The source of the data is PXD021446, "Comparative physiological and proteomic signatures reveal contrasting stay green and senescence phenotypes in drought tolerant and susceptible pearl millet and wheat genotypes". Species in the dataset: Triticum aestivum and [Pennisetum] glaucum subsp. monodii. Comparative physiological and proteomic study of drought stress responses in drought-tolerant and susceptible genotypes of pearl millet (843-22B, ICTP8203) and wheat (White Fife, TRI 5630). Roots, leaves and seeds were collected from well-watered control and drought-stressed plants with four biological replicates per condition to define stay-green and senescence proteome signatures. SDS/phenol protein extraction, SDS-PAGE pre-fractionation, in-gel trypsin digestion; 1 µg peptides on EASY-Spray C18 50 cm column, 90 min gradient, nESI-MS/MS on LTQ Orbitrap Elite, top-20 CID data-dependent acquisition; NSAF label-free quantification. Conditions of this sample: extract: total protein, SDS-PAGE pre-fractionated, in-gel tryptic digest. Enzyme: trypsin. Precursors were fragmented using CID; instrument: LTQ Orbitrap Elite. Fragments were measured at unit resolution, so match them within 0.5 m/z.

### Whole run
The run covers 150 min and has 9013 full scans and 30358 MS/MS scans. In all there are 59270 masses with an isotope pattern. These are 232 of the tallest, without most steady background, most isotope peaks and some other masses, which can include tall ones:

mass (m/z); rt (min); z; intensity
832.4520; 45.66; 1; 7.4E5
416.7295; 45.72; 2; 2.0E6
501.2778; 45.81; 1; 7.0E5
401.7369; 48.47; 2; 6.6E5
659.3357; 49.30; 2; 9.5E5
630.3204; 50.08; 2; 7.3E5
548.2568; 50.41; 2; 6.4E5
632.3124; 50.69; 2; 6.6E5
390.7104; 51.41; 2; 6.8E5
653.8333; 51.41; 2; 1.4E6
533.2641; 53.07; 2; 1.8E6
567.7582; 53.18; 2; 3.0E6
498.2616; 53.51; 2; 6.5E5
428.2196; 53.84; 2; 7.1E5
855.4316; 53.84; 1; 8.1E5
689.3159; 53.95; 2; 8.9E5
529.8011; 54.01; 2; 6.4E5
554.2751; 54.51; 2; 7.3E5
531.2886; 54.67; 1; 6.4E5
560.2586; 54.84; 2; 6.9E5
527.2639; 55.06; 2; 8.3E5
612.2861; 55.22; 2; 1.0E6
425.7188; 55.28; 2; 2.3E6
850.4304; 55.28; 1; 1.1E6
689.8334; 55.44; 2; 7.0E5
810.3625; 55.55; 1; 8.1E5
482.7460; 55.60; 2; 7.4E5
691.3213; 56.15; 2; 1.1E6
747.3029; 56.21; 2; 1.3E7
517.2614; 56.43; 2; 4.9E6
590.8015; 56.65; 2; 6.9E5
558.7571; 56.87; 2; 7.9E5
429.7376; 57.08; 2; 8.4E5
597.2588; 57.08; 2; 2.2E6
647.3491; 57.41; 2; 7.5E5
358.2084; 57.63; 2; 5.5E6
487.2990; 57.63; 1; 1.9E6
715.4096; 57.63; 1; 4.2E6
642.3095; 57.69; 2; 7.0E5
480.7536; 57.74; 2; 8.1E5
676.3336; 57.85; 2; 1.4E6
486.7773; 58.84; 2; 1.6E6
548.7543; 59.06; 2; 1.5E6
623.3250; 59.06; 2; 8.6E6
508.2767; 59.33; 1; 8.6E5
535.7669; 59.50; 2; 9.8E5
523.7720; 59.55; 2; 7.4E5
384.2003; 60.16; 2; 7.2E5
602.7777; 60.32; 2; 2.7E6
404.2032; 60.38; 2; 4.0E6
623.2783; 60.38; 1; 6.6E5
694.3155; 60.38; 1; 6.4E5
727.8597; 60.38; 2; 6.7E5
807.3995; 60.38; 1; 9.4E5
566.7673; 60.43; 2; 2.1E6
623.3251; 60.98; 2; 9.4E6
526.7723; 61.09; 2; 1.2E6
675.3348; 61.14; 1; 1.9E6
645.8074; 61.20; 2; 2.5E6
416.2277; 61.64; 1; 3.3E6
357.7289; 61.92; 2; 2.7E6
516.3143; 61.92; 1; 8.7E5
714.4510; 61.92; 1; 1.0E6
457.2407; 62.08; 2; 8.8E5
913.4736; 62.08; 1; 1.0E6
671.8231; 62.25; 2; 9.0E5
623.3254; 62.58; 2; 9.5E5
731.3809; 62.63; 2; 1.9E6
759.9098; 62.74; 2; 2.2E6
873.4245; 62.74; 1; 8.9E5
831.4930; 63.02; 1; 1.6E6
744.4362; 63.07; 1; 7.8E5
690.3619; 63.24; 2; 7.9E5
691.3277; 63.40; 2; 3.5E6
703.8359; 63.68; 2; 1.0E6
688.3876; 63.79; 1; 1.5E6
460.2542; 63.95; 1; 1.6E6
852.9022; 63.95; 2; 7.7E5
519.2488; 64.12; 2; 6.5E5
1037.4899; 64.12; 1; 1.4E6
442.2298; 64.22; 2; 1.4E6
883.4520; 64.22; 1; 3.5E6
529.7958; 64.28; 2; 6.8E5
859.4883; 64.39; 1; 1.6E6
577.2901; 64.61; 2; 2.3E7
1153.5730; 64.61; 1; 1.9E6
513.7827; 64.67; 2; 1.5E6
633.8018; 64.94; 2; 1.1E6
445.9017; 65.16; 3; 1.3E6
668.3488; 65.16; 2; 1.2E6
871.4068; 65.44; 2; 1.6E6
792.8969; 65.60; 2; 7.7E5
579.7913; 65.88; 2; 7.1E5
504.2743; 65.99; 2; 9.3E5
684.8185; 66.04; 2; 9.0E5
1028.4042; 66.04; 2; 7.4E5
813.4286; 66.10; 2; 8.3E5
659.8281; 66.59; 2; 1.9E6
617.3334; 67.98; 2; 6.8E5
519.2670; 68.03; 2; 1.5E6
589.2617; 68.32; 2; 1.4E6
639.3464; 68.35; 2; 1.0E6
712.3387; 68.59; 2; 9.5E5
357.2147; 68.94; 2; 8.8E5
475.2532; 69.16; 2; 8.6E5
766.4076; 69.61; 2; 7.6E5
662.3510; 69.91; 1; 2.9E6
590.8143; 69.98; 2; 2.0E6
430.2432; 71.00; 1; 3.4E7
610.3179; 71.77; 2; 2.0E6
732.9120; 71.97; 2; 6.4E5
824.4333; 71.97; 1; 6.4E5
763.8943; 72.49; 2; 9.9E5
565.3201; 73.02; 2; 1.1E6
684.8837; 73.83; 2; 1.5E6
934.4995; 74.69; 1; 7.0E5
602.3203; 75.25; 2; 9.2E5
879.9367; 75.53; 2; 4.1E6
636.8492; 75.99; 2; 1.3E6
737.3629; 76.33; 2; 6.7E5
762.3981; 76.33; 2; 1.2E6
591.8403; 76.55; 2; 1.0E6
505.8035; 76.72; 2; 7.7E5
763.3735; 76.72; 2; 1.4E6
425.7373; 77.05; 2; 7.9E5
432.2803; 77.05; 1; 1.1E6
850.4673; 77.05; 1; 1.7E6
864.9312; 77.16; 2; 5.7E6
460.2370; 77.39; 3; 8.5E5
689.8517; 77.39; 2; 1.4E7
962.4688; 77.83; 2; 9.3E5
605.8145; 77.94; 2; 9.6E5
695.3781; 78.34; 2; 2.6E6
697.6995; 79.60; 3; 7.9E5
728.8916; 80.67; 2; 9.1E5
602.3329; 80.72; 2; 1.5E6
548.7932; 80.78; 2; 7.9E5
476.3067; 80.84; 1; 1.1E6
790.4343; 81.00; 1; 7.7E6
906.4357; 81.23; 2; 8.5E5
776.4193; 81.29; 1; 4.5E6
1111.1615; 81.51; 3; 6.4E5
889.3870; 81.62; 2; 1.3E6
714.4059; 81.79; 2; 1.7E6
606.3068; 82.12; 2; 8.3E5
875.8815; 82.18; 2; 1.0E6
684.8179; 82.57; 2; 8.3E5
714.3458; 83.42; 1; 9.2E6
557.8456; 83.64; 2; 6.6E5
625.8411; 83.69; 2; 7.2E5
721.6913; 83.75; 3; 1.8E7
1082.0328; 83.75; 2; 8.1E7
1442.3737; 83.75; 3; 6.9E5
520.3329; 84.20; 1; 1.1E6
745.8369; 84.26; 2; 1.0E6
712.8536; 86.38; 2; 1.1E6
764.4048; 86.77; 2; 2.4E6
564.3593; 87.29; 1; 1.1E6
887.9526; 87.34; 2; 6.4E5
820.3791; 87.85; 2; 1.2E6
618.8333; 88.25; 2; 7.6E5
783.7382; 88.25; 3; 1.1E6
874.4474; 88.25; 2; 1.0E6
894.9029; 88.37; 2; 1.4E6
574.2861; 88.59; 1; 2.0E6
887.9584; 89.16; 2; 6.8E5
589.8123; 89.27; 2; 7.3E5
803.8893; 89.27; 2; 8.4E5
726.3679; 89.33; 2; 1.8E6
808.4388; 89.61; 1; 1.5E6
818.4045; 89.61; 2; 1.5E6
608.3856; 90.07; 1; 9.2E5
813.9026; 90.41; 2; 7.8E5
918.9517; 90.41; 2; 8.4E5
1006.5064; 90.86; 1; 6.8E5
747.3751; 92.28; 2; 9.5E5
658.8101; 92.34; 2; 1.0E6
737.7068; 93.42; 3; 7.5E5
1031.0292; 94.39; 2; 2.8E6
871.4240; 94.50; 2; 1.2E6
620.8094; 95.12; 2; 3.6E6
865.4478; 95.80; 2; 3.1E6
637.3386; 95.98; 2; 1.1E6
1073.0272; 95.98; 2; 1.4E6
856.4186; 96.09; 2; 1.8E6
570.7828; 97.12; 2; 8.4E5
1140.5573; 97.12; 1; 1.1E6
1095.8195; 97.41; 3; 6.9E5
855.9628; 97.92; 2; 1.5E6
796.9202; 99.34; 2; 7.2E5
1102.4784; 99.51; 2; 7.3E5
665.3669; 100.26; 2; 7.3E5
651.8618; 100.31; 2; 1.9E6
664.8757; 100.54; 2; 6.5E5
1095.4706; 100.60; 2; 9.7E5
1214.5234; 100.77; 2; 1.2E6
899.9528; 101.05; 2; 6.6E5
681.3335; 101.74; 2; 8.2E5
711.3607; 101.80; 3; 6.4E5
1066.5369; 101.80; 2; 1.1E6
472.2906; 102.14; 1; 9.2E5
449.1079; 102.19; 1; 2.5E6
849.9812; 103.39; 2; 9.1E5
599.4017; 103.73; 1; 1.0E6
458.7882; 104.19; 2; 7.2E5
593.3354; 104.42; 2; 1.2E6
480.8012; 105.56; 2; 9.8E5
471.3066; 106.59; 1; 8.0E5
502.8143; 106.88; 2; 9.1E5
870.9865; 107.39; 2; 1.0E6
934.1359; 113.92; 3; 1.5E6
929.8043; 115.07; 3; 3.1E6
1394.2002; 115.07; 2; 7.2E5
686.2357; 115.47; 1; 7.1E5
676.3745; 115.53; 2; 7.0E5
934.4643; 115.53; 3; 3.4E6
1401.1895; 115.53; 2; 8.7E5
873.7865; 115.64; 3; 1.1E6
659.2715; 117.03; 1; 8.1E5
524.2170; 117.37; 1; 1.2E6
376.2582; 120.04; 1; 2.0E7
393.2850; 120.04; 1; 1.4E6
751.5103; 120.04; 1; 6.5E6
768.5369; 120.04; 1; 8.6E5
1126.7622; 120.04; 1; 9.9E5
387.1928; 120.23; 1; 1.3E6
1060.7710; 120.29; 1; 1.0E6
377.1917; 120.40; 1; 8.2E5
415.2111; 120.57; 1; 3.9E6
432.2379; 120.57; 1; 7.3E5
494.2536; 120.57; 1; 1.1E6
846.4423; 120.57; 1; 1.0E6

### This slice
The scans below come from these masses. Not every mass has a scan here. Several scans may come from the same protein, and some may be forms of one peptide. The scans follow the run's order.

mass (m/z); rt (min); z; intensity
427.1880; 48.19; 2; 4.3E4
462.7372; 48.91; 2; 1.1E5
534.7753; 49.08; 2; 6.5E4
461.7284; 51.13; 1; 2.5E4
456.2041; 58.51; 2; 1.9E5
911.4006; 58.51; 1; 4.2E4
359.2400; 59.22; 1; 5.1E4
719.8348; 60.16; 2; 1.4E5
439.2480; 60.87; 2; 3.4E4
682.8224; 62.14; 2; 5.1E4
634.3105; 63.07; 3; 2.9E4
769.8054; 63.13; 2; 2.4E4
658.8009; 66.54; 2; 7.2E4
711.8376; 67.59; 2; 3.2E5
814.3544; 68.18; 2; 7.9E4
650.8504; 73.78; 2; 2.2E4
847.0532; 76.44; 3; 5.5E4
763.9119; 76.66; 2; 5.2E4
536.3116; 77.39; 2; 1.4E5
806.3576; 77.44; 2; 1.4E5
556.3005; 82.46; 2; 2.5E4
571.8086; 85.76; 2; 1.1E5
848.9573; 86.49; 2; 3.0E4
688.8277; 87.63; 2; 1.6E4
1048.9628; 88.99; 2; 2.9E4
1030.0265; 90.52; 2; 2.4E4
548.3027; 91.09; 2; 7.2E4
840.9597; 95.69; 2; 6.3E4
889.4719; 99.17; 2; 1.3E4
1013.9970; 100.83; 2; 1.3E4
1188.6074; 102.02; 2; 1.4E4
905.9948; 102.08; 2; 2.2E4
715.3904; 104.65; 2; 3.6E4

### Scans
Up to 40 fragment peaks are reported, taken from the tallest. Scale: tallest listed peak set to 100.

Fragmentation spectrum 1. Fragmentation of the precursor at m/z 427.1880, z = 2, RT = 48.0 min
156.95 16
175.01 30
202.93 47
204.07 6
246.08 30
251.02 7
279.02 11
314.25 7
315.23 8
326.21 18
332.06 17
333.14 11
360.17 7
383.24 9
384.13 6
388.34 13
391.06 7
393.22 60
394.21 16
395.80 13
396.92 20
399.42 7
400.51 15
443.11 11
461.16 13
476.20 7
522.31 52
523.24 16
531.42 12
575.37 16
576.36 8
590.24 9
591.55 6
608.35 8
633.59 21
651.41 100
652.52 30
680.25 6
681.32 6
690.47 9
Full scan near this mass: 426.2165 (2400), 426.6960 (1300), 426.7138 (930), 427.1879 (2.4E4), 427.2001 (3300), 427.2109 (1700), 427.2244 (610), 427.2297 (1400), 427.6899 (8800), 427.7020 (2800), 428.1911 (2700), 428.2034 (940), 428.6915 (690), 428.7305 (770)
Sequence: SDEEFAR
Reliability: firm, 99%
Lower-ranked matches: nothing close
From: Lipoxygenase (CFC21_060313, A0A9R1KFG8, Triticum aestivum)
Peaks accounted for: 246.08 is y2, 393.22 is y3, 522.31 is y4, 651.41 is y5, 326.21 is y5++, 202.93 is b2, 332.06 is b3, 461.16 is b4, 608.35 is b5, 156.95 is y1-H2O, 314.25 is b3-H2O, 443.11 is b4-H2O, 590.24 is b5-H2O, 175.01 is y1 or a2, 394.21 is y3 M+1, 523.24 is y4 M+1, 652.52 is y5 M+1

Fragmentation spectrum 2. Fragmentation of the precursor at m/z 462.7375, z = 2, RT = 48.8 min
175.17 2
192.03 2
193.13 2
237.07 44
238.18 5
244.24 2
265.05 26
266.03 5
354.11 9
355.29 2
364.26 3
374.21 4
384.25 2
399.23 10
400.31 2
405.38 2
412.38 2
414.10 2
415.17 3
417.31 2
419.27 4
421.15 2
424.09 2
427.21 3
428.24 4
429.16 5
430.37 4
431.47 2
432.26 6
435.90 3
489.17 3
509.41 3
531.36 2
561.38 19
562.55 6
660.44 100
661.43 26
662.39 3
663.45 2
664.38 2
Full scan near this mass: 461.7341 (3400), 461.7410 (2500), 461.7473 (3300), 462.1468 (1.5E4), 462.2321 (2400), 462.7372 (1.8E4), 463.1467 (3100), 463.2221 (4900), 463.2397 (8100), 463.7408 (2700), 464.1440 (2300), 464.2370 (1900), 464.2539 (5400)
Sequence: TYVDTTPK
Reliability: fair, 65%
Lower-ranked matches: nothing close
From: Lipoxygenase (CFC21_060313, A0A9R1KFG8, Triticum aestivum), if the peptide is right
Peaks accounted for: 244.24 is y2, 561.38 is y5, 660.44 is y6, 265.05 is b2, 364.26 is b3, 428.24 is y4-H2O, 237.07 is a2, 562.55 is y5 M+1, 661.43 is y6 M+1

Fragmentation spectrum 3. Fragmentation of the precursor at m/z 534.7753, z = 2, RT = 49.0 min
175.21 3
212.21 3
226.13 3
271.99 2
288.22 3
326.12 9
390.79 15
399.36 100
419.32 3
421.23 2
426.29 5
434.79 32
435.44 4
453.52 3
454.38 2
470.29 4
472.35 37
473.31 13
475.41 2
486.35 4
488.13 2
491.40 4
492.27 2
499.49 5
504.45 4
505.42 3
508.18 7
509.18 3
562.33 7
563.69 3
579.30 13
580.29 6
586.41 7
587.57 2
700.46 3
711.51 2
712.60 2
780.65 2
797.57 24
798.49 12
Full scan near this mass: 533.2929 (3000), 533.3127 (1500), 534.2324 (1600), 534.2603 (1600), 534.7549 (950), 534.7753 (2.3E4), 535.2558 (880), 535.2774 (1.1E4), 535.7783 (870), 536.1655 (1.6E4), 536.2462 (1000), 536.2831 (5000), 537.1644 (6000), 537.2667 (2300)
Sequence: EAAPNNPSLR
Reliability: firm, 99%
Lower-ranked matches: nothing close
From: Peroxidase (LOC123147832, A0A3B6RHZ0, Triticum aestivum)
Peaks accounted for: 175.21 is y1, 288.22 is y2, 472.35 is y4, 586.41 is y5, 700.46 is y6, 797.57 is y7, 399.36 is y7++, 434.79 is y8++, 470.29 is y9++, 579.30 is b6-H2O, 473.31 is y4 M+1, 587.57 is y5 M+1, 798.49 is y7 M+1

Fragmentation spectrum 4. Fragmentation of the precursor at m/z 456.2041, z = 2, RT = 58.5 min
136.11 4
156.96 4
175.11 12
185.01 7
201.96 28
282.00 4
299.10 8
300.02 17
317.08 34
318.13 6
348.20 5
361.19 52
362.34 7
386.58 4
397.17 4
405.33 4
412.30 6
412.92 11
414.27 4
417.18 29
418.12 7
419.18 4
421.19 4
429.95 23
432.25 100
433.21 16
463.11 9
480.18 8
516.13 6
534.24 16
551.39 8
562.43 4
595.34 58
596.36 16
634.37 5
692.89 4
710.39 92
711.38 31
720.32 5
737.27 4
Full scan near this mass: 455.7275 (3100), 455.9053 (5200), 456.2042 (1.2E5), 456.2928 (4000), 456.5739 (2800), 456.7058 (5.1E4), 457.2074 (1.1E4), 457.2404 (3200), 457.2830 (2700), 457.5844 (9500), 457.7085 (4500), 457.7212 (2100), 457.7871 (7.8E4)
Sequence: SNDYAWR
Reliability: firm, 99%
Lower-ranked matches: nothing close
From: Lipoxygenase (CFC21_060313, A0A9R1KFG8, Triticum aestivum)
Peaks accounted for: 175.11 is y1, 361.19 is y2, 432.25 is y3, 595.34 is y4, 710.39 is y5, 412.92 is y6++, 201.96 is b2, 317.08 is b3, 480.18 is b4, 737.27 is b6, 414.27 is y3-H2O, 185.01 is b2-NH3, 299.10 is b3-H2O, 300.02 is b3-NH3, 463.11 is b4-NH3, 534.24 is b5-NH3, 720.32 is b6-NH3, 136.11 is immonium Y, 362.34 is y2 M+1, 433.21 is y3 M+1, 596.36 is y4 M+1, 711.38 is y5 M+1

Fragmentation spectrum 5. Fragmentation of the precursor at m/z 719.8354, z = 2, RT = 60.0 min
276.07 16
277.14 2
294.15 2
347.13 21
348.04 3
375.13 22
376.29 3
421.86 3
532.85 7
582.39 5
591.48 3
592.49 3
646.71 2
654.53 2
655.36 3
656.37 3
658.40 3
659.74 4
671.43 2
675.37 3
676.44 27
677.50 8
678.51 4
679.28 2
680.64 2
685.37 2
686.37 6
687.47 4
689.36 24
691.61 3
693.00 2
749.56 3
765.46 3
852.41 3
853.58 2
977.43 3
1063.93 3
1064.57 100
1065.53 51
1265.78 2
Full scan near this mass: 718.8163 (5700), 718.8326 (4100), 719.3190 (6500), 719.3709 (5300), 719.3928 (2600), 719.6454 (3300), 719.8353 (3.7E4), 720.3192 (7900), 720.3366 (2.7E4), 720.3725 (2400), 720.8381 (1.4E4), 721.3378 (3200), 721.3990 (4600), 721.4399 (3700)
Sequence: GM(ox)AVPDSSSPYGVR
Reliability: firm, 99%
Lower-ranked matches: nothing close
From: Lipoxygenase (CFC21_060313, A0A9R1KFG8, Triticum aestivum)
Peaks accounted for: 591.48 is y5, 765.46 is y7, 852.41 is y8, 1064.57 is y10, 532.85 is y10++, 582.39 is y11++, 691.61 is y13++, 276.07 is b3, 375.13 is b4, 656.37 is b7-H2O, 347.13 is a4, 376.29 is b4 M+1, 853.58 is y8 M+1, 1065.53 is y10 M+1

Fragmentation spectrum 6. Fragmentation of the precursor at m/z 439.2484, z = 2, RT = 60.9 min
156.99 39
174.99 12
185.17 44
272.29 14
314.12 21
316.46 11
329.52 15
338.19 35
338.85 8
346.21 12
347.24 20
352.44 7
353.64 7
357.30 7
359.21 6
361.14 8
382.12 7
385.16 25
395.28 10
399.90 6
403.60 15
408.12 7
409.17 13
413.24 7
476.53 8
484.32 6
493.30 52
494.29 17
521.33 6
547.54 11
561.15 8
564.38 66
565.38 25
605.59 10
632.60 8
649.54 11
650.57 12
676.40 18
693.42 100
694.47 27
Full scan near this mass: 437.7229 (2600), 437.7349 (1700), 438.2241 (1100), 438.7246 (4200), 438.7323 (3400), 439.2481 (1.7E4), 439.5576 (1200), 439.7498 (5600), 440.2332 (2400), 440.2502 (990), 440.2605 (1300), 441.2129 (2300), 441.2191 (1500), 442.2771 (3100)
Sequence: ALEAFK(carb)R
Reliability: good, 90%
Lower-ranked matches: nothing close
From: Lipoxygenase (CFC21_060313, A0A9R1KFG8, Triticum aestivum)
Peaks accounted for: 174.99 is y1, 346.21 is y2, 493.30 is y3, 564.38 is y4, 693.42 is y5, 347.24 is y5++, 185.17 is b2, 314.12 is b3, 385.16 is b4, 676.40 is y5-NH3, 357.30 is a4, 156.99 is a2 or y1-H2O, 494.29 is y3 M+1, 565.38 is y4 M+1, 694.47 is y5 M+1

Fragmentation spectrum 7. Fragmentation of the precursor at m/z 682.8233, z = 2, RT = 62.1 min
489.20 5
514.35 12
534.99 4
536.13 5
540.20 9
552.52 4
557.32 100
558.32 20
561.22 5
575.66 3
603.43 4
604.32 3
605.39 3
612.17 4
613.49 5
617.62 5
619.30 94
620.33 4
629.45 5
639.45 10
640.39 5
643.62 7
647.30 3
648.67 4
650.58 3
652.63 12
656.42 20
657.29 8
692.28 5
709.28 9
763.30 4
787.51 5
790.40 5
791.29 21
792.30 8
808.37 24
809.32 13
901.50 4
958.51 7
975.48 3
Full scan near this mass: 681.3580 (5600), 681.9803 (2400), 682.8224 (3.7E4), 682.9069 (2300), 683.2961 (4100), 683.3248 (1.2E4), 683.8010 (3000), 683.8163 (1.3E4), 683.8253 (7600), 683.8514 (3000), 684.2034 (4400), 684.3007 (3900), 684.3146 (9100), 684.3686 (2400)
Sequence: DYQGNMVPNK(carb)R
Reliability: good, 90%
Lower-ranked matches: nothing close
From: Alpha-galactosidase (LOC123046929, A0A3B5XYP8, Triticum aestivum)
Peaks accounted for: 557.32 is y4, 656.42 is y5, 787.51 is y6, 901.50 is y7, 958.51 is y8, 709.28 is b6, 808.37 is b7, 639.45 is y5-NH3, 561.22 is b5-NH3, 692.28 is b6-NH3, 790.40 is b7-H2O, 791.29 is b7-NH3, 558.32 is y4 M+1, 640.39 is y5-NH3 M+1, 657.29 is y5 M+1, 792.30 is b7-NH3 M+1, 809.32 is b7 M+1

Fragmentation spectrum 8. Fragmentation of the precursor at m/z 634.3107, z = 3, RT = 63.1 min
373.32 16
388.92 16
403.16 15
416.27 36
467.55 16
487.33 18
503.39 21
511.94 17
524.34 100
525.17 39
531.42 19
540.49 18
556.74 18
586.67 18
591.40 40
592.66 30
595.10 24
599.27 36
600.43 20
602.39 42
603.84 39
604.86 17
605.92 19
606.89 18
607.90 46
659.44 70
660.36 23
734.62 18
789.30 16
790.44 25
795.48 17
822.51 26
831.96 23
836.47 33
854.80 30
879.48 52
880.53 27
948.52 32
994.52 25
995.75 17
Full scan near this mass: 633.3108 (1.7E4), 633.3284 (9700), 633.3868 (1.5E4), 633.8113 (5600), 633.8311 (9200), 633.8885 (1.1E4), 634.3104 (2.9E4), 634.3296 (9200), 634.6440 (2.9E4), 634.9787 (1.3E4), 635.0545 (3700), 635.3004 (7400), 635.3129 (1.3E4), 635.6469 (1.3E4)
Sequence: ESESHK(carb)LPAGYGDAVAAR
Reliability: tentative, 40%
Lower-ranked matches: nothing close
From: Glycosyltransferase (CFC21_066794, A0A9R1H638, Triticum aestivum), if the peptide is right
Peaks accounted for: 416.27 is y4, 487.33 is y5, 602.39 is y6, 659.44 is y7, 822.51 is y8, 879.48 is y9, 524.34 is y11++, 591.40 is y17+++, 511.94 is b9++, 540.49 is b10++, 836.47 is b7-H2O, 531.42 is b10-H2O++, 660.36 is y7 M+1, 880.53 is y9 M+1

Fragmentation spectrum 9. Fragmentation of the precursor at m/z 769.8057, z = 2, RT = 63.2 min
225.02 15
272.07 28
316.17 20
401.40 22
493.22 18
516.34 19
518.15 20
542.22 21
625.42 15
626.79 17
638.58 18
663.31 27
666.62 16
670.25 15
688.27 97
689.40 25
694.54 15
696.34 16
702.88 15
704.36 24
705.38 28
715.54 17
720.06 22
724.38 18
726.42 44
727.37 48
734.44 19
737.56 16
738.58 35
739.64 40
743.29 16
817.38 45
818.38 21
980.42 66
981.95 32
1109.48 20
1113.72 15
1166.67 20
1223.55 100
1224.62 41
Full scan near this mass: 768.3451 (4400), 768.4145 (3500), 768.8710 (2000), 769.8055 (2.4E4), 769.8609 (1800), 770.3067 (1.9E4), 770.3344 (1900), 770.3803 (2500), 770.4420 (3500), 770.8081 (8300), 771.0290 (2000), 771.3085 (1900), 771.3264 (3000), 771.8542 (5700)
Sequence: WEGGEYEGDDEPR
Reliability: firm, 99%
Lower-ranked matches: nothing close
From: shikimate dehydrogenase (NADP(+)) (LOC123110831, A0A3B6LID5, Triticum aestivum)
Peaks accounted for: 272.07 is y2, 401.40 is y3, 516.34 is y4, 688.27 is y6, 817.38 is y7, 980.42 is y8, 1109.48 is y9, 1223.55 is y11, 316.17 is b2, 670.25 is y6-H2O, 542.22 is b5-NH3, 704.36 is b6-H2O, 689.40 is y6 M+1, 818.38 is y7 M+1, 1224.62 is y11 M+1

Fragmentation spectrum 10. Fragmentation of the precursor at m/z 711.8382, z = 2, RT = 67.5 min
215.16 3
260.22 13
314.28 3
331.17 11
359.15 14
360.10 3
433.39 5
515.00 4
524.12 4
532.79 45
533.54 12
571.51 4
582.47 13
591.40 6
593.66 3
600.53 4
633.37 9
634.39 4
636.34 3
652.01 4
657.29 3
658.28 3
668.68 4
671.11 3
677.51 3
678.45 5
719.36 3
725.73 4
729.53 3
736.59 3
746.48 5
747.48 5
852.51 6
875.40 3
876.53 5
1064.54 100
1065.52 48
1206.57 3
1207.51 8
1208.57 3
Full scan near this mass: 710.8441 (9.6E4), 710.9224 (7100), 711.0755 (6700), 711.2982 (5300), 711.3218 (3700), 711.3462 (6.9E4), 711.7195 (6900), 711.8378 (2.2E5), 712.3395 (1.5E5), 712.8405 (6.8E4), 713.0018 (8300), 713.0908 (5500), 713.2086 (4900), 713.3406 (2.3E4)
Relative to scan 5, the neutral mass is about 15.99 Da lighter. Shared peaks include that scan's y5, y8, y10, y10++ and y11++. Moved by the same mass: that scan's b3 to 260.22, b4 to 359.15.
Sequence: GMAVPDSSSPYGVR
Reliability: firm, 99%
Lower-ranked matches: nothing close
From: Lipoxygenase (CFC21_060313, A0A9R1KFG8, Triticum aestivum)
Peaks accounted for: 591.40 is y5, 678.45 is y6, 852.51 is y8, 1064.54 is y10, 532.79 is y10++, 582.47 is y11++, 260.22 is b3, 359.15 is b4, 658.28 is b7, 314.28 is y3-NH3, 331.17 is y3 or a4, 360.10 is b4 M+1, 1065.52 is y10 M+1

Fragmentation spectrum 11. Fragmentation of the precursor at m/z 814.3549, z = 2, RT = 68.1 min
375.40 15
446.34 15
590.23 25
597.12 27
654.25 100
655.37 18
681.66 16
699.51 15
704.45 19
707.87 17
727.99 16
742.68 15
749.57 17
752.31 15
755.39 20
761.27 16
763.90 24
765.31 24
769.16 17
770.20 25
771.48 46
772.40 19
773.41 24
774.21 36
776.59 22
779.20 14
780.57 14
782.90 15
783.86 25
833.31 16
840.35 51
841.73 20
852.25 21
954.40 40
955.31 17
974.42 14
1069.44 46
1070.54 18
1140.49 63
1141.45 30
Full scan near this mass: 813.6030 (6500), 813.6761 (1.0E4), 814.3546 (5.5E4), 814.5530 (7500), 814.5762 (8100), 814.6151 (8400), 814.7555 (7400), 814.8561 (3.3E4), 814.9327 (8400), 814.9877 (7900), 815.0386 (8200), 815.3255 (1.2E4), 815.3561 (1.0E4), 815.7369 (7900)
Sequence: TTGDIADNWGSM(ox)TSR
Reliability: firm, 99%
Lower-ranked matches: nothing close
From: Alpha-galactosidase (LOC123046929, A0A3B5XYP8, Triticum aestivum)
Peaks accounted for: 597.12 is y5, 654.25 is y6, 840.35 is y7, 954.40 is y8, 1069.44 is y9, 1140.49 is y10, 763.90 is y14++, 974.42 is b9, 655.37 is y6 M+1, 955.31 is y8 M+1, 1070.54 is y9 M+1, 1141.45 is y10 M+1

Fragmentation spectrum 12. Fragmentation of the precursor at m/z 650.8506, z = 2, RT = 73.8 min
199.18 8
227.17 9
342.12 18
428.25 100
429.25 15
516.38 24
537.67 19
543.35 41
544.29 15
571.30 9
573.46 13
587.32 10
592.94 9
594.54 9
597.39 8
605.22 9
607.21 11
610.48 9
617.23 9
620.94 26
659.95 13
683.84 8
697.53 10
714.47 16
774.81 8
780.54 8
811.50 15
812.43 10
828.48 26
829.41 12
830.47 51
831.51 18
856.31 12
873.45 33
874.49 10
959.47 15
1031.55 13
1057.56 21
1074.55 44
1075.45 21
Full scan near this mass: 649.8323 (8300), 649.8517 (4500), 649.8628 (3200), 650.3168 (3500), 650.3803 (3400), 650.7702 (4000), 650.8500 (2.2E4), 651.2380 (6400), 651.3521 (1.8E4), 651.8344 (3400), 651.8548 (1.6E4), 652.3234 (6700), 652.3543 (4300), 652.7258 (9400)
Sequence: ILDMNK(carb)DPALK
Reliability: good, 90%
Lower-ranked matches: nothing close
From: Lipoxygenase (CFC21_060313, A0A9R1KFG8, Triticum aestivum)
Peaks accounted for: 428.25 is y4, 543.35 is y5, 714.47 is y6, 828.48 is y7, 959.47 is y8, 1074.55 is y9, 594.54 is y10++, 227.17 is b2, 342.12 is b3, 587.32 is b5, 873.45 is b7, 811.50 is y7-NH3, 1057.56 is y9-NH3, 856.31 is b7-NH3, 199.18 is a2, 429.25 is y4 M+1, 544.29 is y5 M+1, 812.43 is y7-NH3 M+1, 829.41 is y7 M+1, 874.49 is b7 M+1, 1075.45 is y9 M+1

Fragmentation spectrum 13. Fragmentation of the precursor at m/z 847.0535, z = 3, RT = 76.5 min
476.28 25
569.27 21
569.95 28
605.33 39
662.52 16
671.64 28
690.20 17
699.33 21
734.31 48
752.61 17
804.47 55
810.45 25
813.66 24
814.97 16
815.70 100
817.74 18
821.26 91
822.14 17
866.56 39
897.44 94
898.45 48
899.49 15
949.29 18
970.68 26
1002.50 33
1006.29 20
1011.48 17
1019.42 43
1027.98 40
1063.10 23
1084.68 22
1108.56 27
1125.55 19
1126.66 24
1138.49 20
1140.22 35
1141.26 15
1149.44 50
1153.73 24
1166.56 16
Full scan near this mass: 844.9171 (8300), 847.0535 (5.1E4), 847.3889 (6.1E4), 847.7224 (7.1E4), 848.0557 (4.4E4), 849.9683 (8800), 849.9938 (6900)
Sequence: not identified

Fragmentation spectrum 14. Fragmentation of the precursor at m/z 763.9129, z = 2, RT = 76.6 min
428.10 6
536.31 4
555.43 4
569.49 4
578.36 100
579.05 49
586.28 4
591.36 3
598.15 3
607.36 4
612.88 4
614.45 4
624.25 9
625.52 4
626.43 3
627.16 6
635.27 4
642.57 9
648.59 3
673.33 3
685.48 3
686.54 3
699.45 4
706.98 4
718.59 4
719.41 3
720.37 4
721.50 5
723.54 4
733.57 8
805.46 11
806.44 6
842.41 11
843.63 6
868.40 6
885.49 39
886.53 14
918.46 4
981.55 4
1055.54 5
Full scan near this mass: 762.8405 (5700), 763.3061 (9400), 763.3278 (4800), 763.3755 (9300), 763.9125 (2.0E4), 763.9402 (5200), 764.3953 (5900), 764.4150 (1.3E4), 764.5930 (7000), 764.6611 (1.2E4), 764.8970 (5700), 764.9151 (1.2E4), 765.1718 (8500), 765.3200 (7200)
Sequence: LTEQGLPDDLVK(carb)R
Reliability: speculative, 35%
Lower-ranked matches: nothing close
From: Lipoxygenase (CFC21_060313, A0A9R1KFG8, Triticum aestivum), if the peptide is right
Peaks accounted for: 673.33 is y5, 885.49 is y7, 1055.54 is y9, 642.57 is b6, 868.40 is y7-NH3, 981.55 is y8-NH3, 624.25 is b6-H2O, 721.50 is b7-H2O, 886.53 is y7 M+1

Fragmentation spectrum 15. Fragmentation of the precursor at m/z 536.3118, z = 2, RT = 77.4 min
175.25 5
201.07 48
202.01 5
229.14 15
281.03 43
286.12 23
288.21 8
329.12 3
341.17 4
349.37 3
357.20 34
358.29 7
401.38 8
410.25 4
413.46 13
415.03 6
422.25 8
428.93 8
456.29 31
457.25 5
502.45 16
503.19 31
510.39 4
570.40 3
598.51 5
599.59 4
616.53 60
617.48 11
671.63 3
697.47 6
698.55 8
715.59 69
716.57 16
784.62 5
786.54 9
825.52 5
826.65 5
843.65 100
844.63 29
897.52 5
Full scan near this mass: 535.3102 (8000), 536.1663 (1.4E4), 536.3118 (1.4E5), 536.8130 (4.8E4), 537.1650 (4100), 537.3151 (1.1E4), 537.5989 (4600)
Sequence: DIGAVNTIIR
Reliability: firm, 99%
Lower-ranked matches: nothing close
From: shikimate dehydrogenase (NADP(+)) (LOC123110831, A0A3B6LID5, Triticum aestivum)
Peaks accounted for: 175.25 is y1, 288.21 is y2, 401.38 is y3, 502.45 is y4, 616.53 is y5, 715.59 is y6, 786.54 is y7, 843.65 is y8, 422.25 is y8++, 229.14 is b2, 286.12 is b3, 357.20 is b4, 456.29 is b5, 570.40 is b6, 784.62 is b8, 897.52 is b9, 598.51 is y5-H2O, 697.47 is y6-H2O, 698.55 is y6-NH3, 825.52 is y8-H2O, 413.46 is y8-H2O++, 201.07 is a2, 457.25 is b5 M+1, 617.48 is y5 M+1, 716.57 is y6 M+1, 844.63 is y8 M+1

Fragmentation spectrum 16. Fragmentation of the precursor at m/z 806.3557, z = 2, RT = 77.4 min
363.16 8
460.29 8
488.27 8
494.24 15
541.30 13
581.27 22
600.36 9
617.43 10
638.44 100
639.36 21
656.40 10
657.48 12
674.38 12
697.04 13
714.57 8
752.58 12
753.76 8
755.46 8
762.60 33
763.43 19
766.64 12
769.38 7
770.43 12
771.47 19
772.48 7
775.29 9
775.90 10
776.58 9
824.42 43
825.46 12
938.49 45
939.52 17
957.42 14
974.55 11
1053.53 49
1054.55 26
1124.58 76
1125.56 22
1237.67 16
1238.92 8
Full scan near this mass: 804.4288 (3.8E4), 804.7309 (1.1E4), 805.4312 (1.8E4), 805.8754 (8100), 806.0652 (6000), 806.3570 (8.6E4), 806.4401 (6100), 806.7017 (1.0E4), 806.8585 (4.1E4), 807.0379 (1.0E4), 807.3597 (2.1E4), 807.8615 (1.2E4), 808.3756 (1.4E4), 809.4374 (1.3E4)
Against scan 11, the neutral mass is about 16.00 Da lighter. Recurring here: that scan's b9. Shifted by that mass: that scan's y5 to 581.27, y6 to 638.44, y7 to 824.42, y8 to 938.49, y9 to 1053.53.
Sequence: TTGDIADNWGSMTSR
Reliability: firm, 99%
Lower-ranked matches: nothing close
From: Alpha-galactosidase (LOC123046929, A0A3B5XYP8, Triticum aestivum)
Peaks accounted for: 363.16 is y3, 494.24 is y4, 581.27 is y5, 638.44 is y6, 824.42 is y7, 938.49 is y8, 1053.53 is y9, 1124.58 is y10, 1237.67 is y11, 488.27 is b5, 674.38 is b7, 974.55 is b9, 541.30 is b6-H2O, 656.40 is b7-H2O, 770.43 is b8-H2O, 771.47 is b8-NH3, 957.42 is b9-NH3, 460.29 is a5, 639.36 is y6 M+1, 772.48 is b8-NH3 M+1, 825.46 is y7 M+1, 939.52 is y8 M+1, 1054.55 is y9 M+1, 1125.56 is y10 M+1

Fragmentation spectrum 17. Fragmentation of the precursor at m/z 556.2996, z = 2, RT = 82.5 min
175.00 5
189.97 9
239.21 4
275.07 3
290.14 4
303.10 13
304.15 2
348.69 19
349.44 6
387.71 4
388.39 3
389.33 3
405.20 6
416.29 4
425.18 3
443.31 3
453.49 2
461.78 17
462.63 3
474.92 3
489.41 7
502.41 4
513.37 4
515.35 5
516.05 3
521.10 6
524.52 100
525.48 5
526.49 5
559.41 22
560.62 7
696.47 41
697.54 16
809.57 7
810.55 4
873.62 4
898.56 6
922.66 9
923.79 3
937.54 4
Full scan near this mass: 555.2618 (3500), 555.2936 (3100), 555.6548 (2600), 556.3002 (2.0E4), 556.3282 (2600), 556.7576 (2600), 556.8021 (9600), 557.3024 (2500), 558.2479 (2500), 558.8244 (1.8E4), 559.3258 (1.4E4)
Sequence: (ac)-M(ox)LLHGLVDR
Reliability: firm, 99%
Lower-ranked matches: nothing close
From: Lipoxygenase (CFC21_060313, A0A9R1KFG8, Triticum aestivum)
Peaks accounted for: 290.14 is y2, 389.33 is y3, 502.41 is y4, 559.41 is y5, 696.47 is y6, 348.69 is y6++, 809.57 is y7, 922.66 is y8, 461.78 is y8++, 189.97 is b1, 303.10 is b2, 416.29 is b3, 937.54 is b8, 388.39 is a3, 697.54 is y6 M+1, 810.55 is y7 M+1, 923.79 is y8 M+1

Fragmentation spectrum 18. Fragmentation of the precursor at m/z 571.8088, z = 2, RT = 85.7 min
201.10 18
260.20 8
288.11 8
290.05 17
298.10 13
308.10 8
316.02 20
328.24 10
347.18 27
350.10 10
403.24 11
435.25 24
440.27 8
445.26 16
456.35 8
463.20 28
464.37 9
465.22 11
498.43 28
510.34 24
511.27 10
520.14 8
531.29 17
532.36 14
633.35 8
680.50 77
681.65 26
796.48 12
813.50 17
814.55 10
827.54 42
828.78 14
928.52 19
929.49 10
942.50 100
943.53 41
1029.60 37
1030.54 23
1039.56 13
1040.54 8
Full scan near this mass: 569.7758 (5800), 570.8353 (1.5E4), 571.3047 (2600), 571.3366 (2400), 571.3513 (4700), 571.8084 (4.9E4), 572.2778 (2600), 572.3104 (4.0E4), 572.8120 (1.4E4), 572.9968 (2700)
Sequence: LSDFLGYSLK
Reliability: firm, 98%
Lower-ranked matches: nothing close
From: Lipoxygenase (CFC21_060313, A0A9R1KFG8, Triticum aestivum)
Peaks accounted for: 260.20 is y2, 347.18 is y3, 510.34 is y4, 680.50 is y6, 827.54 is y7, 942.50 is y8, 1029.60 is y9, 201.10 is b2, 463.20 is b4, 633.35 is b6, 796.48 is b7, 298.10 is b3-H2O, 445.26 is b4-H2O, 288.11 is a3, 435.25 is a4, 464.37 is b4 M+1, 511.27 is y4 M+1, 681.65 is y6 M+1, 943.53 is y8 M+1, 1030.54 is y9 M+1

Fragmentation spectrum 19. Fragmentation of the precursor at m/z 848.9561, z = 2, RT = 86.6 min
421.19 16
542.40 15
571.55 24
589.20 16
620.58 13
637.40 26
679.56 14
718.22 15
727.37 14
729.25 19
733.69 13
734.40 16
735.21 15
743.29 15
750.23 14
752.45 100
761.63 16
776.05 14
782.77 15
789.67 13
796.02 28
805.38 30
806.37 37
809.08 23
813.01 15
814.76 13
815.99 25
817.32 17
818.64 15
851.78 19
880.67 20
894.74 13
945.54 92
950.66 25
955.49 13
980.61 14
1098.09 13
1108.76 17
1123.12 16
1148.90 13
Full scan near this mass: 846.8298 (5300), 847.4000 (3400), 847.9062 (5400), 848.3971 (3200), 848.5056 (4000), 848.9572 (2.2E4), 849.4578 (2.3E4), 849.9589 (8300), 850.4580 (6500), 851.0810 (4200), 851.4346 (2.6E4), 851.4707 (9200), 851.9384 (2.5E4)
Sequence: (ac)-AAAM(ox)SVSAVVPPAAAVAR
Reliability: tentative, 60%
Lower-ranked matches: nothing close
From: shikimate dehydrogenase (NADP(+)) (LOC123110831, A0A3B6LID5, Triticum aestivum), if the peptide is right
Peaks accounted for: 752.45 is y8, 851.78 is y9, 950.66 is y10, 1108.76 is y12, 589.20 is b6, 945.54 is b10, 637.40 is y7-H2O, 734.40 is y8-H2O, 729.25 is b8-H2O

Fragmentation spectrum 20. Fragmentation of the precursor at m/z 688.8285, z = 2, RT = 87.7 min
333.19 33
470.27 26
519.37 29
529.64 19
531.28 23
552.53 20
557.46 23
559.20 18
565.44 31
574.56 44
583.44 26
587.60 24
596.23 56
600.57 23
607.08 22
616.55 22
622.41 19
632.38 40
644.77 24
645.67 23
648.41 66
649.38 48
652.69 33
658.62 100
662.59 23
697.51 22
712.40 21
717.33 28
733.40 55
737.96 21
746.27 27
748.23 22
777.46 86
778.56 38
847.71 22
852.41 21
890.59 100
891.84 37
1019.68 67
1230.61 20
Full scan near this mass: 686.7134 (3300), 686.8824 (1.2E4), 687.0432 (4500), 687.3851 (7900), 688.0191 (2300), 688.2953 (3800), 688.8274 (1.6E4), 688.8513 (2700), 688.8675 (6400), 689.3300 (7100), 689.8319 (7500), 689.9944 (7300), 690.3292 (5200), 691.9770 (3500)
Sequence: ADK(carb)ELEEWWK
Reliability: good, 85%
Lower-ranked matches: nothing close
From: Lipoxygenase (CFC21_060313, A0A9R1KFG8, Triticum aestivum)
Peaks accounted for: 333.19 is y2, 519.37 is y3, 648.41 is y4, 777.46 is y5, 890.59 is y6, 1019.68 is y7, 596.23 is y8++, 1230.61 is b9, 470.27 is b4-NH3, 583.44 is b5-NH3, 712.40 is b6-NH3, 778.56 is y5 M+1

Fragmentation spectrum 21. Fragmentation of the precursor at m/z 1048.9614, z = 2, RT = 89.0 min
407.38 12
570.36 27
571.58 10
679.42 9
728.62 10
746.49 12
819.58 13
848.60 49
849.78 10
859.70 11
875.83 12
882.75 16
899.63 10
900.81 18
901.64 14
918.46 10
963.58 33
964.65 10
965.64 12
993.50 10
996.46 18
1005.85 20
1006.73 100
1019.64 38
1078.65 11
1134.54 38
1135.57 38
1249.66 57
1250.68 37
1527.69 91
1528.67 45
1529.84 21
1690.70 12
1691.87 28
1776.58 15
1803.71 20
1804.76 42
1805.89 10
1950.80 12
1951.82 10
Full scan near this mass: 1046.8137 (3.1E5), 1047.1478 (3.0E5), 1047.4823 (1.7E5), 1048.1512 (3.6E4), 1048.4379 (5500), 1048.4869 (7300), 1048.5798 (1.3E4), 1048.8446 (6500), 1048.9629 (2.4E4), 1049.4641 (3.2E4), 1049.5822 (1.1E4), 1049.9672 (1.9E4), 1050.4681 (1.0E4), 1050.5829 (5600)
Sequence: (ac)-AGSGGGAYRAEDDYDYLFK
Reliability: good, 90%
Lower-ranked matches: nothing close
From: Ras-related protein, expressed (LOC123070783, D8L9F8, Triticum aestivum)
Peaks accounted for: 407.38 is y3, 570.36 is y4, 848.60 is y6, 963.58 is y7, 1078.65 is y8, 819.58 is b9, 1019.64 is b11, 1134.54 is b12, 1249.66 is b13, 1527.69 is b15, 1690.70 is b16, 1803.71 is b17, 1950.80 is b18, 849.78 is y6 M+1, 964.65 is y7 M+1, 1250.68 is b13 M+1, 1528.67 is b15 M+1, 1951.82 is b18 M+1

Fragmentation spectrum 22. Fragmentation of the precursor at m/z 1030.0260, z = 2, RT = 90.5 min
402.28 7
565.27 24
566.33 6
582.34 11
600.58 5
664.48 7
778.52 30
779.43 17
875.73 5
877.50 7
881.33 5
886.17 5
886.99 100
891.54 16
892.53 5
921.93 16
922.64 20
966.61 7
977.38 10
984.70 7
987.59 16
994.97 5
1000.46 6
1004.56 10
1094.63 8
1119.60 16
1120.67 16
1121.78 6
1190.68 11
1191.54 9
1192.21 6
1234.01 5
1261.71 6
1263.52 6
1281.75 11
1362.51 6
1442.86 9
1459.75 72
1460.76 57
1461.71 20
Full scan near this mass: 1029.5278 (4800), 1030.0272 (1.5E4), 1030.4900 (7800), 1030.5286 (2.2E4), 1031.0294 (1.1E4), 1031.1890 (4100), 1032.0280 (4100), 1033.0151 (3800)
Sequence: ESAPSQPTAADLINVYNIR
Reliability: firm, 99%
Lower-ranked matches: nothing close
From: shikimate dehydrogenase (NADP(+)) (LOC123110831, A0A3B6LID5, Triticum aestivum)
Peaks accounted for: 402.28 is y3, 565.27 is y4, 664.48 is y5, 778.52 is y6, 891.54 is y7, 1004.56 is y8, 1119.60 is y9, 1190.68 is y10, 1261.71 is y11, 1459.75 is y13, 921.93 is y17++, 1281.75 is b13, 987.59 is y8-NH3, 1442.86 is y13-NH3, 877.50 is y16-H2O++, 582.34 is b6-H2O, 1263.52 is b13-H2O, 566.33 is y4 M+1, 779.43 is y6 M+1, 892.53 is y7 M+1, 1191.54 is y10 M+1, 1460.76 is y13 M+1

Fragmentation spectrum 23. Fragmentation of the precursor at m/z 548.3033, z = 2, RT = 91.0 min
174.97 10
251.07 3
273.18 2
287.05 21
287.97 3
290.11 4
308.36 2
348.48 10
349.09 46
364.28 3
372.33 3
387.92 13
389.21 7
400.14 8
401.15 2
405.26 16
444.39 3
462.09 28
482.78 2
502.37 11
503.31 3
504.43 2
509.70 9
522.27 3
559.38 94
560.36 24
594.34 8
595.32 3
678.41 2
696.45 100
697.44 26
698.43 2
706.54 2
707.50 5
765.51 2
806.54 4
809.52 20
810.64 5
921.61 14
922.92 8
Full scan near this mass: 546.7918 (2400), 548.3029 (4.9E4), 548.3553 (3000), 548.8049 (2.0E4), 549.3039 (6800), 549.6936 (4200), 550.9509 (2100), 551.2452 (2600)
Relative to scan 17, this peptide measures about 15.99 Da lighter. Recurring here: that scan's y2, y3, y4, y5, y6, y6++, y7 and y8++. Moved by the same mass: that scan's b2 to 287.05, b3 to 400.14, b8 to 921.61.
Sequence: (ac)-MLLHGLVDR
Reliability: firm, 99%
Lower-ranked matches: nothing close
From: Lipoxygenase (CFC21_060313, A0A9R1KFG8, Triticum aestivum)
Peaks accounted for: 174.97 is y1, 290.11 is y2, 389.21 is y3, 502.37 is y4, 559.38 is y5, 696.45 is y6, 349.09 is y6++, 809.52 is y7, 405.26 is y7++, 462.09 is y8++, 287.05 is b2, 400.14 is b3, 594.34 is b5, 707.50 is b6, 806.54 is b7, 921.61 is b8, 273.18 is y2-NH3, 678.41 is y6-H2O, 401.15 is b3 M+1, 503.31 is y4 M+1, 560.36 is y5 M+1, 595.32 is b5 M+1, 697.44 is y6 M+1, 810.64 is y7 M+1

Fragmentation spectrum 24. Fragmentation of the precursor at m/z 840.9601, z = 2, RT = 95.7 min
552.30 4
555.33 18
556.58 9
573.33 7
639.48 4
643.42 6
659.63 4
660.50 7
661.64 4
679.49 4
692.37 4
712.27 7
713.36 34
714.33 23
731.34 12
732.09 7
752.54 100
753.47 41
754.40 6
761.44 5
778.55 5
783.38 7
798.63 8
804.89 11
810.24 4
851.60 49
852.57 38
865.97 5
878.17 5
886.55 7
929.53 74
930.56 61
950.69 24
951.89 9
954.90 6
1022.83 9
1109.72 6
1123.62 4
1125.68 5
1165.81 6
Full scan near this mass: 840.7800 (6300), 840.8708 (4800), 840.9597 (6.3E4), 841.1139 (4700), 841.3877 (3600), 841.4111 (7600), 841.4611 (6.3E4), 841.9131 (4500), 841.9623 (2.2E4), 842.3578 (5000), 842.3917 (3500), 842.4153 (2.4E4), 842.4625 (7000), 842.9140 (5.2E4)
Sequence: (ac)-AAAMSVSAVVPPAAAVAR
Reliability: good, 90%
Lower-ranked matches: nothing close
From: shikimate dehydrogenase (NADP(+)) (LOC123110831, A0A3B6LID5, Triticum aestivum)
Peaks accounted for: 752.54 is y8, 851.60 is y9, 950.69 is y10, 573.33 is b6, 660.50 is b7, 731.34 is b8, 929.53 is b10, 1123.62 is b12, 555.33 is b6-H2O, 713.36 is b8-H2O, 753.47 is y8 M+1, 951.89 is y10 M+1

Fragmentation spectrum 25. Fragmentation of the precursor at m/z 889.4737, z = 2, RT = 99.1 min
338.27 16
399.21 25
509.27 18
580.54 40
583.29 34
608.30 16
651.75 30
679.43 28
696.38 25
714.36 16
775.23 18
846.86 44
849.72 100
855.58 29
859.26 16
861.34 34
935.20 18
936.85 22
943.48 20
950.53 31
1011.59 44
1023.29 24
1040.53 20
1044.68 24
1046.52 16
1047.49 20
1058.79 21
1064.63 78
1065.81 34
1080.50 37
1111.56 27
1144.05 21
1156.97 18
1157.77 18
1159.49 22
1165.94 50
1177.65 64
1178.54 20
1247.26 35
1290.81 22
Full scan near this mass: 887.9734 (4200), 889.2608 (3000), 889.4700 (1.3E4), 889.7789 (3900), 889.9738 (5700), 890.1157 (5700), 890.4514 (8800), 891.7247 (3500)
Sequence: ETADALINTGLAQLGYK
Reliability: good, 90%
Lower-ranked matches: nothing close
From: Alpha-galactosidase (LOC123046929, A0A3B5XYP8, Triticum aestivum)
Peaks accounted for: 608.30 is y5, 679.43 is y6, 849.72 is y8, 950.53 is y9, 1064.63 is y10, 1177.65 is y11, 1290.81 is y12, 714.36 is b7, 1046.52 is y10-H2O, 399.21 is b4-H2O, 583.29 is b6-H2O, 696.38 is b7-H2O, 1065.81 is y10 M+1, 1178.54 is y11 M+1

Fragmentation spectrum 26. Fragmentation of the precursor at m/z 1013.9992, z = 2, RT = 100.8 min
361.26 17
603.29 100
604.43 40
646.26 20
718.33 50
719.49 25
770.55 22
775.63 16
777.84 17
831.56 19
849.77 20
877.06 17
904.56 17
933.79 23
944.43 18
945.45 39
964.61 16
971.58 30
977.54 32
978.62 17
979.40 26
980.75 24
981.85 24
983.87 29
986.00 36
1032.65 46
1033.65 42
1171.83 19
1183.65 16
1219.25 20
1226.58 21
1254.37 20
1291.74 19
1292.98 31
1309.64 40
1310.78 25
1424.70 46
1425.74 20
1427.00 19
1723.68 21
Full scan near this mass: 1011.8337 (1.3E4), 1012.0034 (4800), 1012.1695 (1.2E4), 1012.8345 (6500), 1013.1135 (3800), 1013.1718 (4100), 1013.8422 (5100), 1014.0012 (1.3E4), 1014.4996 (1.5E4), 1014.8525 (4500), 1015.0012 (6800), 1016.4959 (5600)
Sequence: SVVFASFGSLSNLDPAEMR
Reliability: good, 90%
Lower-ranked matches: nothing close
From: Glycosyltransferase (CFC21_066794, A0A9R1H638, Triticum aestivum)
Peaks accounted for: 603.29 is y5, 718.33 is y6, 831.56 is y7, 945.45 is y8, 1032.65 is y9, 1309.64 is b13, 1424.70 is b14, 977.54 is b10-H2O, 1291.74 is b13-H2O, 604.43 is y5 M+1, 719.49 is y6 M+1, 978.62 is b10-H2O M+1, 1310.78 is b13 M+1, 1425.74 is b14 M+1

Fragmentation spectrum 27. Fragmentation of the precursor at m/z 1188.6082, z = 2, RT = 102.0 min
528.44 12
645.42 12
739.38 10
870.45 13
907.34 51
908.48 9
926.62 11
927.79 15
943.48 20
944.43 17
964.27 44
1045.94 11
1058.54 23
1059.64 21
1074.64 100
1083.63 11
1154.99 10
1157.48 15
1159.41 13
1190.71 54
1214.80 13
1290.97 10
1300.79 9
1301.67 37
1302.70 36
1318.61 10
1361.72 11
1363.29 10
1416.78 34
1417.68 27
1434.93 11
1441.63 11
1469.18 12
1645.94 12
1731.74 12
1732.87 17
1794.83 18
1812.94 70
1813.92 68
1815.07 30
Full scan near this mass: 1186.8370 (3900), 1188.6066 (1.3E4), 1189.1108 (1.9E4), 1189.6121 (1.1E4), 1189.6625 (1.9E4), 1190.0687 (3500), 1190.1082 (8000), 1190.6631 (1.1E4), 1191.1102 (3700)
Sequence: STVYLPADIDSGVDGQIWQLAK
Reliability: good, 90%
Lower-ranked matches: nothing close
From: Lipoxygenase (CFC21_060313, A0A9R1KFG8, Triticum aestivum)
Peaks accounted for: 645.42 is y5, 943.48 is y8, 1058.54 is y9, 1157.48 is y10, 1214.80 is y11, 1301.67 is y12, 1416.78 is y13, 1812.94 is y17, 907.34 is y17++, 1318.61 is b13, 1731.74 is b17, 926.62 is y8-NH3, 1794.83 is y17-H2O, 1300.79 is b13-H2O, 1302.70 is y12 M+1, 1417.68 is y13 M+1, 1813.92 is y17 M+1

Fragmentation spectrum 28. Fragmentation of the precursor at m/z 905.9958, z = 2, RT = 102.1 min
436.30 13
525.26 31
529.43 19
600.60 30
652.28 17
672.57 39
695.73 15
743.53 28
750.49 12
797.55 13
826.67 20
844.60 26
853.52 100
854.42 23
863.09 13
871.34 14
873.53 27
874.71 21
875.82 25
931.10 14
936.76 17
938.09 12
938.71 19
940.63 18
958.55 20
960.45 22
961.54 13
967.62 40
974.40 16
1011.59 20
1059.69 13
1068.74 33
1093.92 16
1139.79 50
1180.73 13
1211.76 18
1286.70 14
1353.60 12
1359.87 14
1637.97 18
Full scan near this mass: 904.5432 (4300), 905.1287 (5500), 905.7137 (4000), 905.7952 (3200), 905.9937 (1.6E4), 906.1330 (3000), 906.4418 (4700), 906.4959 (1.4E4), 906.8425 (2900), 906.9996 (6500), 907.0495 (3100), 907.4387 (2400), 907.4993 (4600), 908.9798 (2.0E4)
Sequence: (pyro)-QAVTAAFATNPGVAAGLIR
Reliability: good, 90%
Lower-ranked matches: nothing close
From: Peroxidase (LOC123147832, A0A3B6RHZ0, Triticum aestivum)
Peaks accounted for: 529.43 is y5, 600.60 is y6, 853.52 is y9, 967.62 is y10, 1068.74 is y11, 1139.79 is y12, 1286.70 is y13, 525.26 is b6, 672.57 is b7, 743.53 is b8, 844.60 is b9, 958.55 is b10, 1211.76 is b13, 1353.60 is b15, 436.30 is b5-H2O, 826.67 is b9-H2O, 940.63 is b10-H2O, 854.42 is y9 M+1

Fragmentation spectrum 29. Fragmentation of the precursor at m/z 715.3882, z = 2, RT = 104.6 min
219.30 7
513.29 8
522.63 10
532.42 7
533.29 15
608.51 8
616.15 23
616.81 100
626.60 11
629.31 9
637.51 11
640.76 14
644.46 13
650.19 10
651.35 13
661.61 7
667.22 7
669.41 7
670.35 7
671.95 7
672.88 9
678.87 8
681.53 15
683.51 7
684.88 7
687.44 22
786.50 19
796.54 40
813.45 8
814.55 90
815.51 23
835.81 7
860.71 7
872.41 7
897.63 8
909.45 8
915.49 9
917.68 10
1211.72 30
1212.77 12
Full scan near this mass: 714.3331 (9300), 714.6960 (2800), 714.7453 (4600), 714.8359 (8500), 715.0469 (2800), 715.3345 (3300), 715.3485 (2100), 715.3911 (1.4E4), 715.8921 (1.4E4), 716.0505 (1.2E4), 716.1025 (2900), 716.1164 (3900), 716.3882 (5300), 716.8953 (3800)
Sequence: GLGLTAMGIPNSVSI
Reliability: good, 90%
Lower-ranked matches: nothing close
From: Lipoxygenase (CFC21_060313, A0A9R1KFG8, Triticum aestivum)
Peaks accounted for: 219.30 is y2, 786.50 is y8, 917.68 is y9, 513.29 is b6, 644.46 is b7, 814.55 is b9, 1211.72 is b13, 683.51 is b8-H2O, 796.54 is b9-H2O, 815.51 is b9 M+1, 1212.77 is b13 M+1

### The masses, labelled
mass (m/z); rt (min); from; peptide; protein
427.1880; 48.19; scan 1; SDEEFAR; Lipoxygenase (A0A9R1KFG8)
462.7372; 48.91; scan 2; TYVDTTPK (uncertain); Lipoxygenase (A0A9R1KFG8), if the peptide is right
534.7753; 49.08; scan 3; EAAPNNPSLR; Peroxidase (A0A3B6RHZ0)
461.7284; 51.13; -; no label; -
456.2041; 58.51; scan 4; SNDYAWR; Lipoxygenase (A0A9R1KFG8)
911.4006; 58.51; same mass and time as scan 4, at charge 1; SNDYAWR; Lipoxygenase (A0A9R1KFG8)
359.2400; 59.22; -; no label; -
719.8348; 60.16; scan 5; GM(ox)AVPDSSSPYGVR; Lipoxygenase (A0A9R1KFG8)
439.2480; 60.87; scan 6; ALEAFK(carb)R; Lipoxygenase (A0A9R1KFG8)
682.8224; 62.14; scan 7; DYQGNMVPNK(carb)R; Alpha-galactosidase (A0A3B5XYP8)
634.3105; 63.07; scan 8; ESESHK(carb)LPAGYGDAVAAR (only a guess); Glycosyltransferase (A0A9R1H638), if the peptide is right
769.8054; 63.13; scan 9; WEGGEYEGDDEPR; shikimate dehydrogenase (NADP(+)) (A0A3B6LID5)
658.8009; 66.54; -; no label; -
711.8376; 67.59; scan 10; GMAVPDSSSPYGVR; Lipoxygenase (A0A9R1KFG8)
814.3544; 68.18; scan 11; TTGDIADNWGSM(ox)TSR; Alpha-galactosidase (A0A3B5XYP8)
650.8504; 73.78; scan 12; ILDMNK(carb)DPALK; Lipoxygenase (A0A9R1KFG8)
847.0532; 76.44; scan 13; no label; -
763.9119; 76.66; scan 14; LTEQGLPDDLVK(carb)R (only a guess); Lipoxygenase (A0A9R1KFG8), if the peptide is right
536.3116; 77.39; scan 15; DIGAVNTIIR; shikimate dehydrogenase (NADP(+)) (A0A3B6LID5)
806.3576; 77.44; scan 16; TTGDIADNWGSMTSR; Alpha-galactosidase (A0A3B5XYP8)
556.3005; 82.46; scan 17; (ac)-M(ox)LLHGLVDR; Lipoxygenase (A0A9R1KFG8)
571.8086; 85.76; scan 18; LSDFLGYSLK; Lipoxygenase (A0A9R1KFG8)
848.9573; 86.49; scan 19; (ac)-AAAM(ox)SVSAVVPPAAAVAR (uncertain); shikimate dehydrogenase (NADP(+)) (A0A3B6LID5), if the peptide is right
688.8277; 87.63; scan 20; ADK(carb)ELEEWWK; Lipoxygenase (A0A9R1KFG8)
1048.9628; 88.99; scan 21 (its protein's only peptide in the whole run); (ac)-AGSGGGAYRAEDDYDYLFK; Ras-related protein, expressed (D8L9F8) (rests on one peptide)
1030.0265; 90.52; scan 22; ESAPSQPTAADLINVYNIR; shikimate dehydrogenase (NADP(+)) (A0A3B6LID5)
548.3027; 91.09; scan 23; (ac)-MLLHGLVDR; Lipoxygenase (A0A9R1KFG8)
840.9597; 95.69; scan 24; (ac)-AAAMSVSAVVPPAAAVAR; shikimate dehydrogenase (NADP(+)) (A0A3B6LID5)
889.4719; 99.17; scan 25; ETADALINTGLAQLGYK; Alpha-galactosidase (A0A3B5XYP8)
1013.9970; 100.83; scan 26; SVVFASFGSLSNLDPAEMR; Glycosyltransferase (A0A9R1H638)
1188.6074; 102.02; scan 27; STVYLPADIDSGVDGQIWQLAK; Lipoxygenase (A0A9R1KFG8)
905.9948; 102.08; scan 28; (pyro)-QAVTAAFATNPGVAAGLIR; Peroxidase (A0A3B6RHZ0)
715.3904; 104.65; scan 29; GLGLTAMGIPNSVSI; Lipoxygenase (A0A9R1KFG8)

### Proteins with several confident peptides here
- Scans 1, 4, 5, 6, 10, 12, 17, 18, 20, 23, 27 and 29: 10 peptides of Lipoxygenase (CFC21_060313, A0A9R1KFG8, Triticum aestivum). These scans cover residues 1-9, 274-283, 360-373, 492-513, 619-632, 671-680, 811-817, 829-839 and 864-878 of its 878 residues. Scans 2 and 14 may belong here too.
- Scans 3 and 28: 2 peptides of Peroxidase (LOC123147832, A0A3B6RHZ0, Triticum aestivum). These scans cover residues 48-66 and 95-104 of its 356 residues.
- Scans 7, 11, 16 and 25: 3 peptides of Alpha-galactosidase (LOC123046929, A0A3B5XYP8, Triticum aestivum). These scans cover residues 79-95, 109-119 and 232-246 of its 412 residues.
- Scans 9, 15, 22 and 24: 4 peptides of shikimate dehydrogenase (NADP(+)) (LOC123110831, A0A3B6LID5, Triticum aestivum). These scans cover residues 2-19, 87-99, 231-249 and 333-342 of its 549 residues. Scan 19 may belong here too.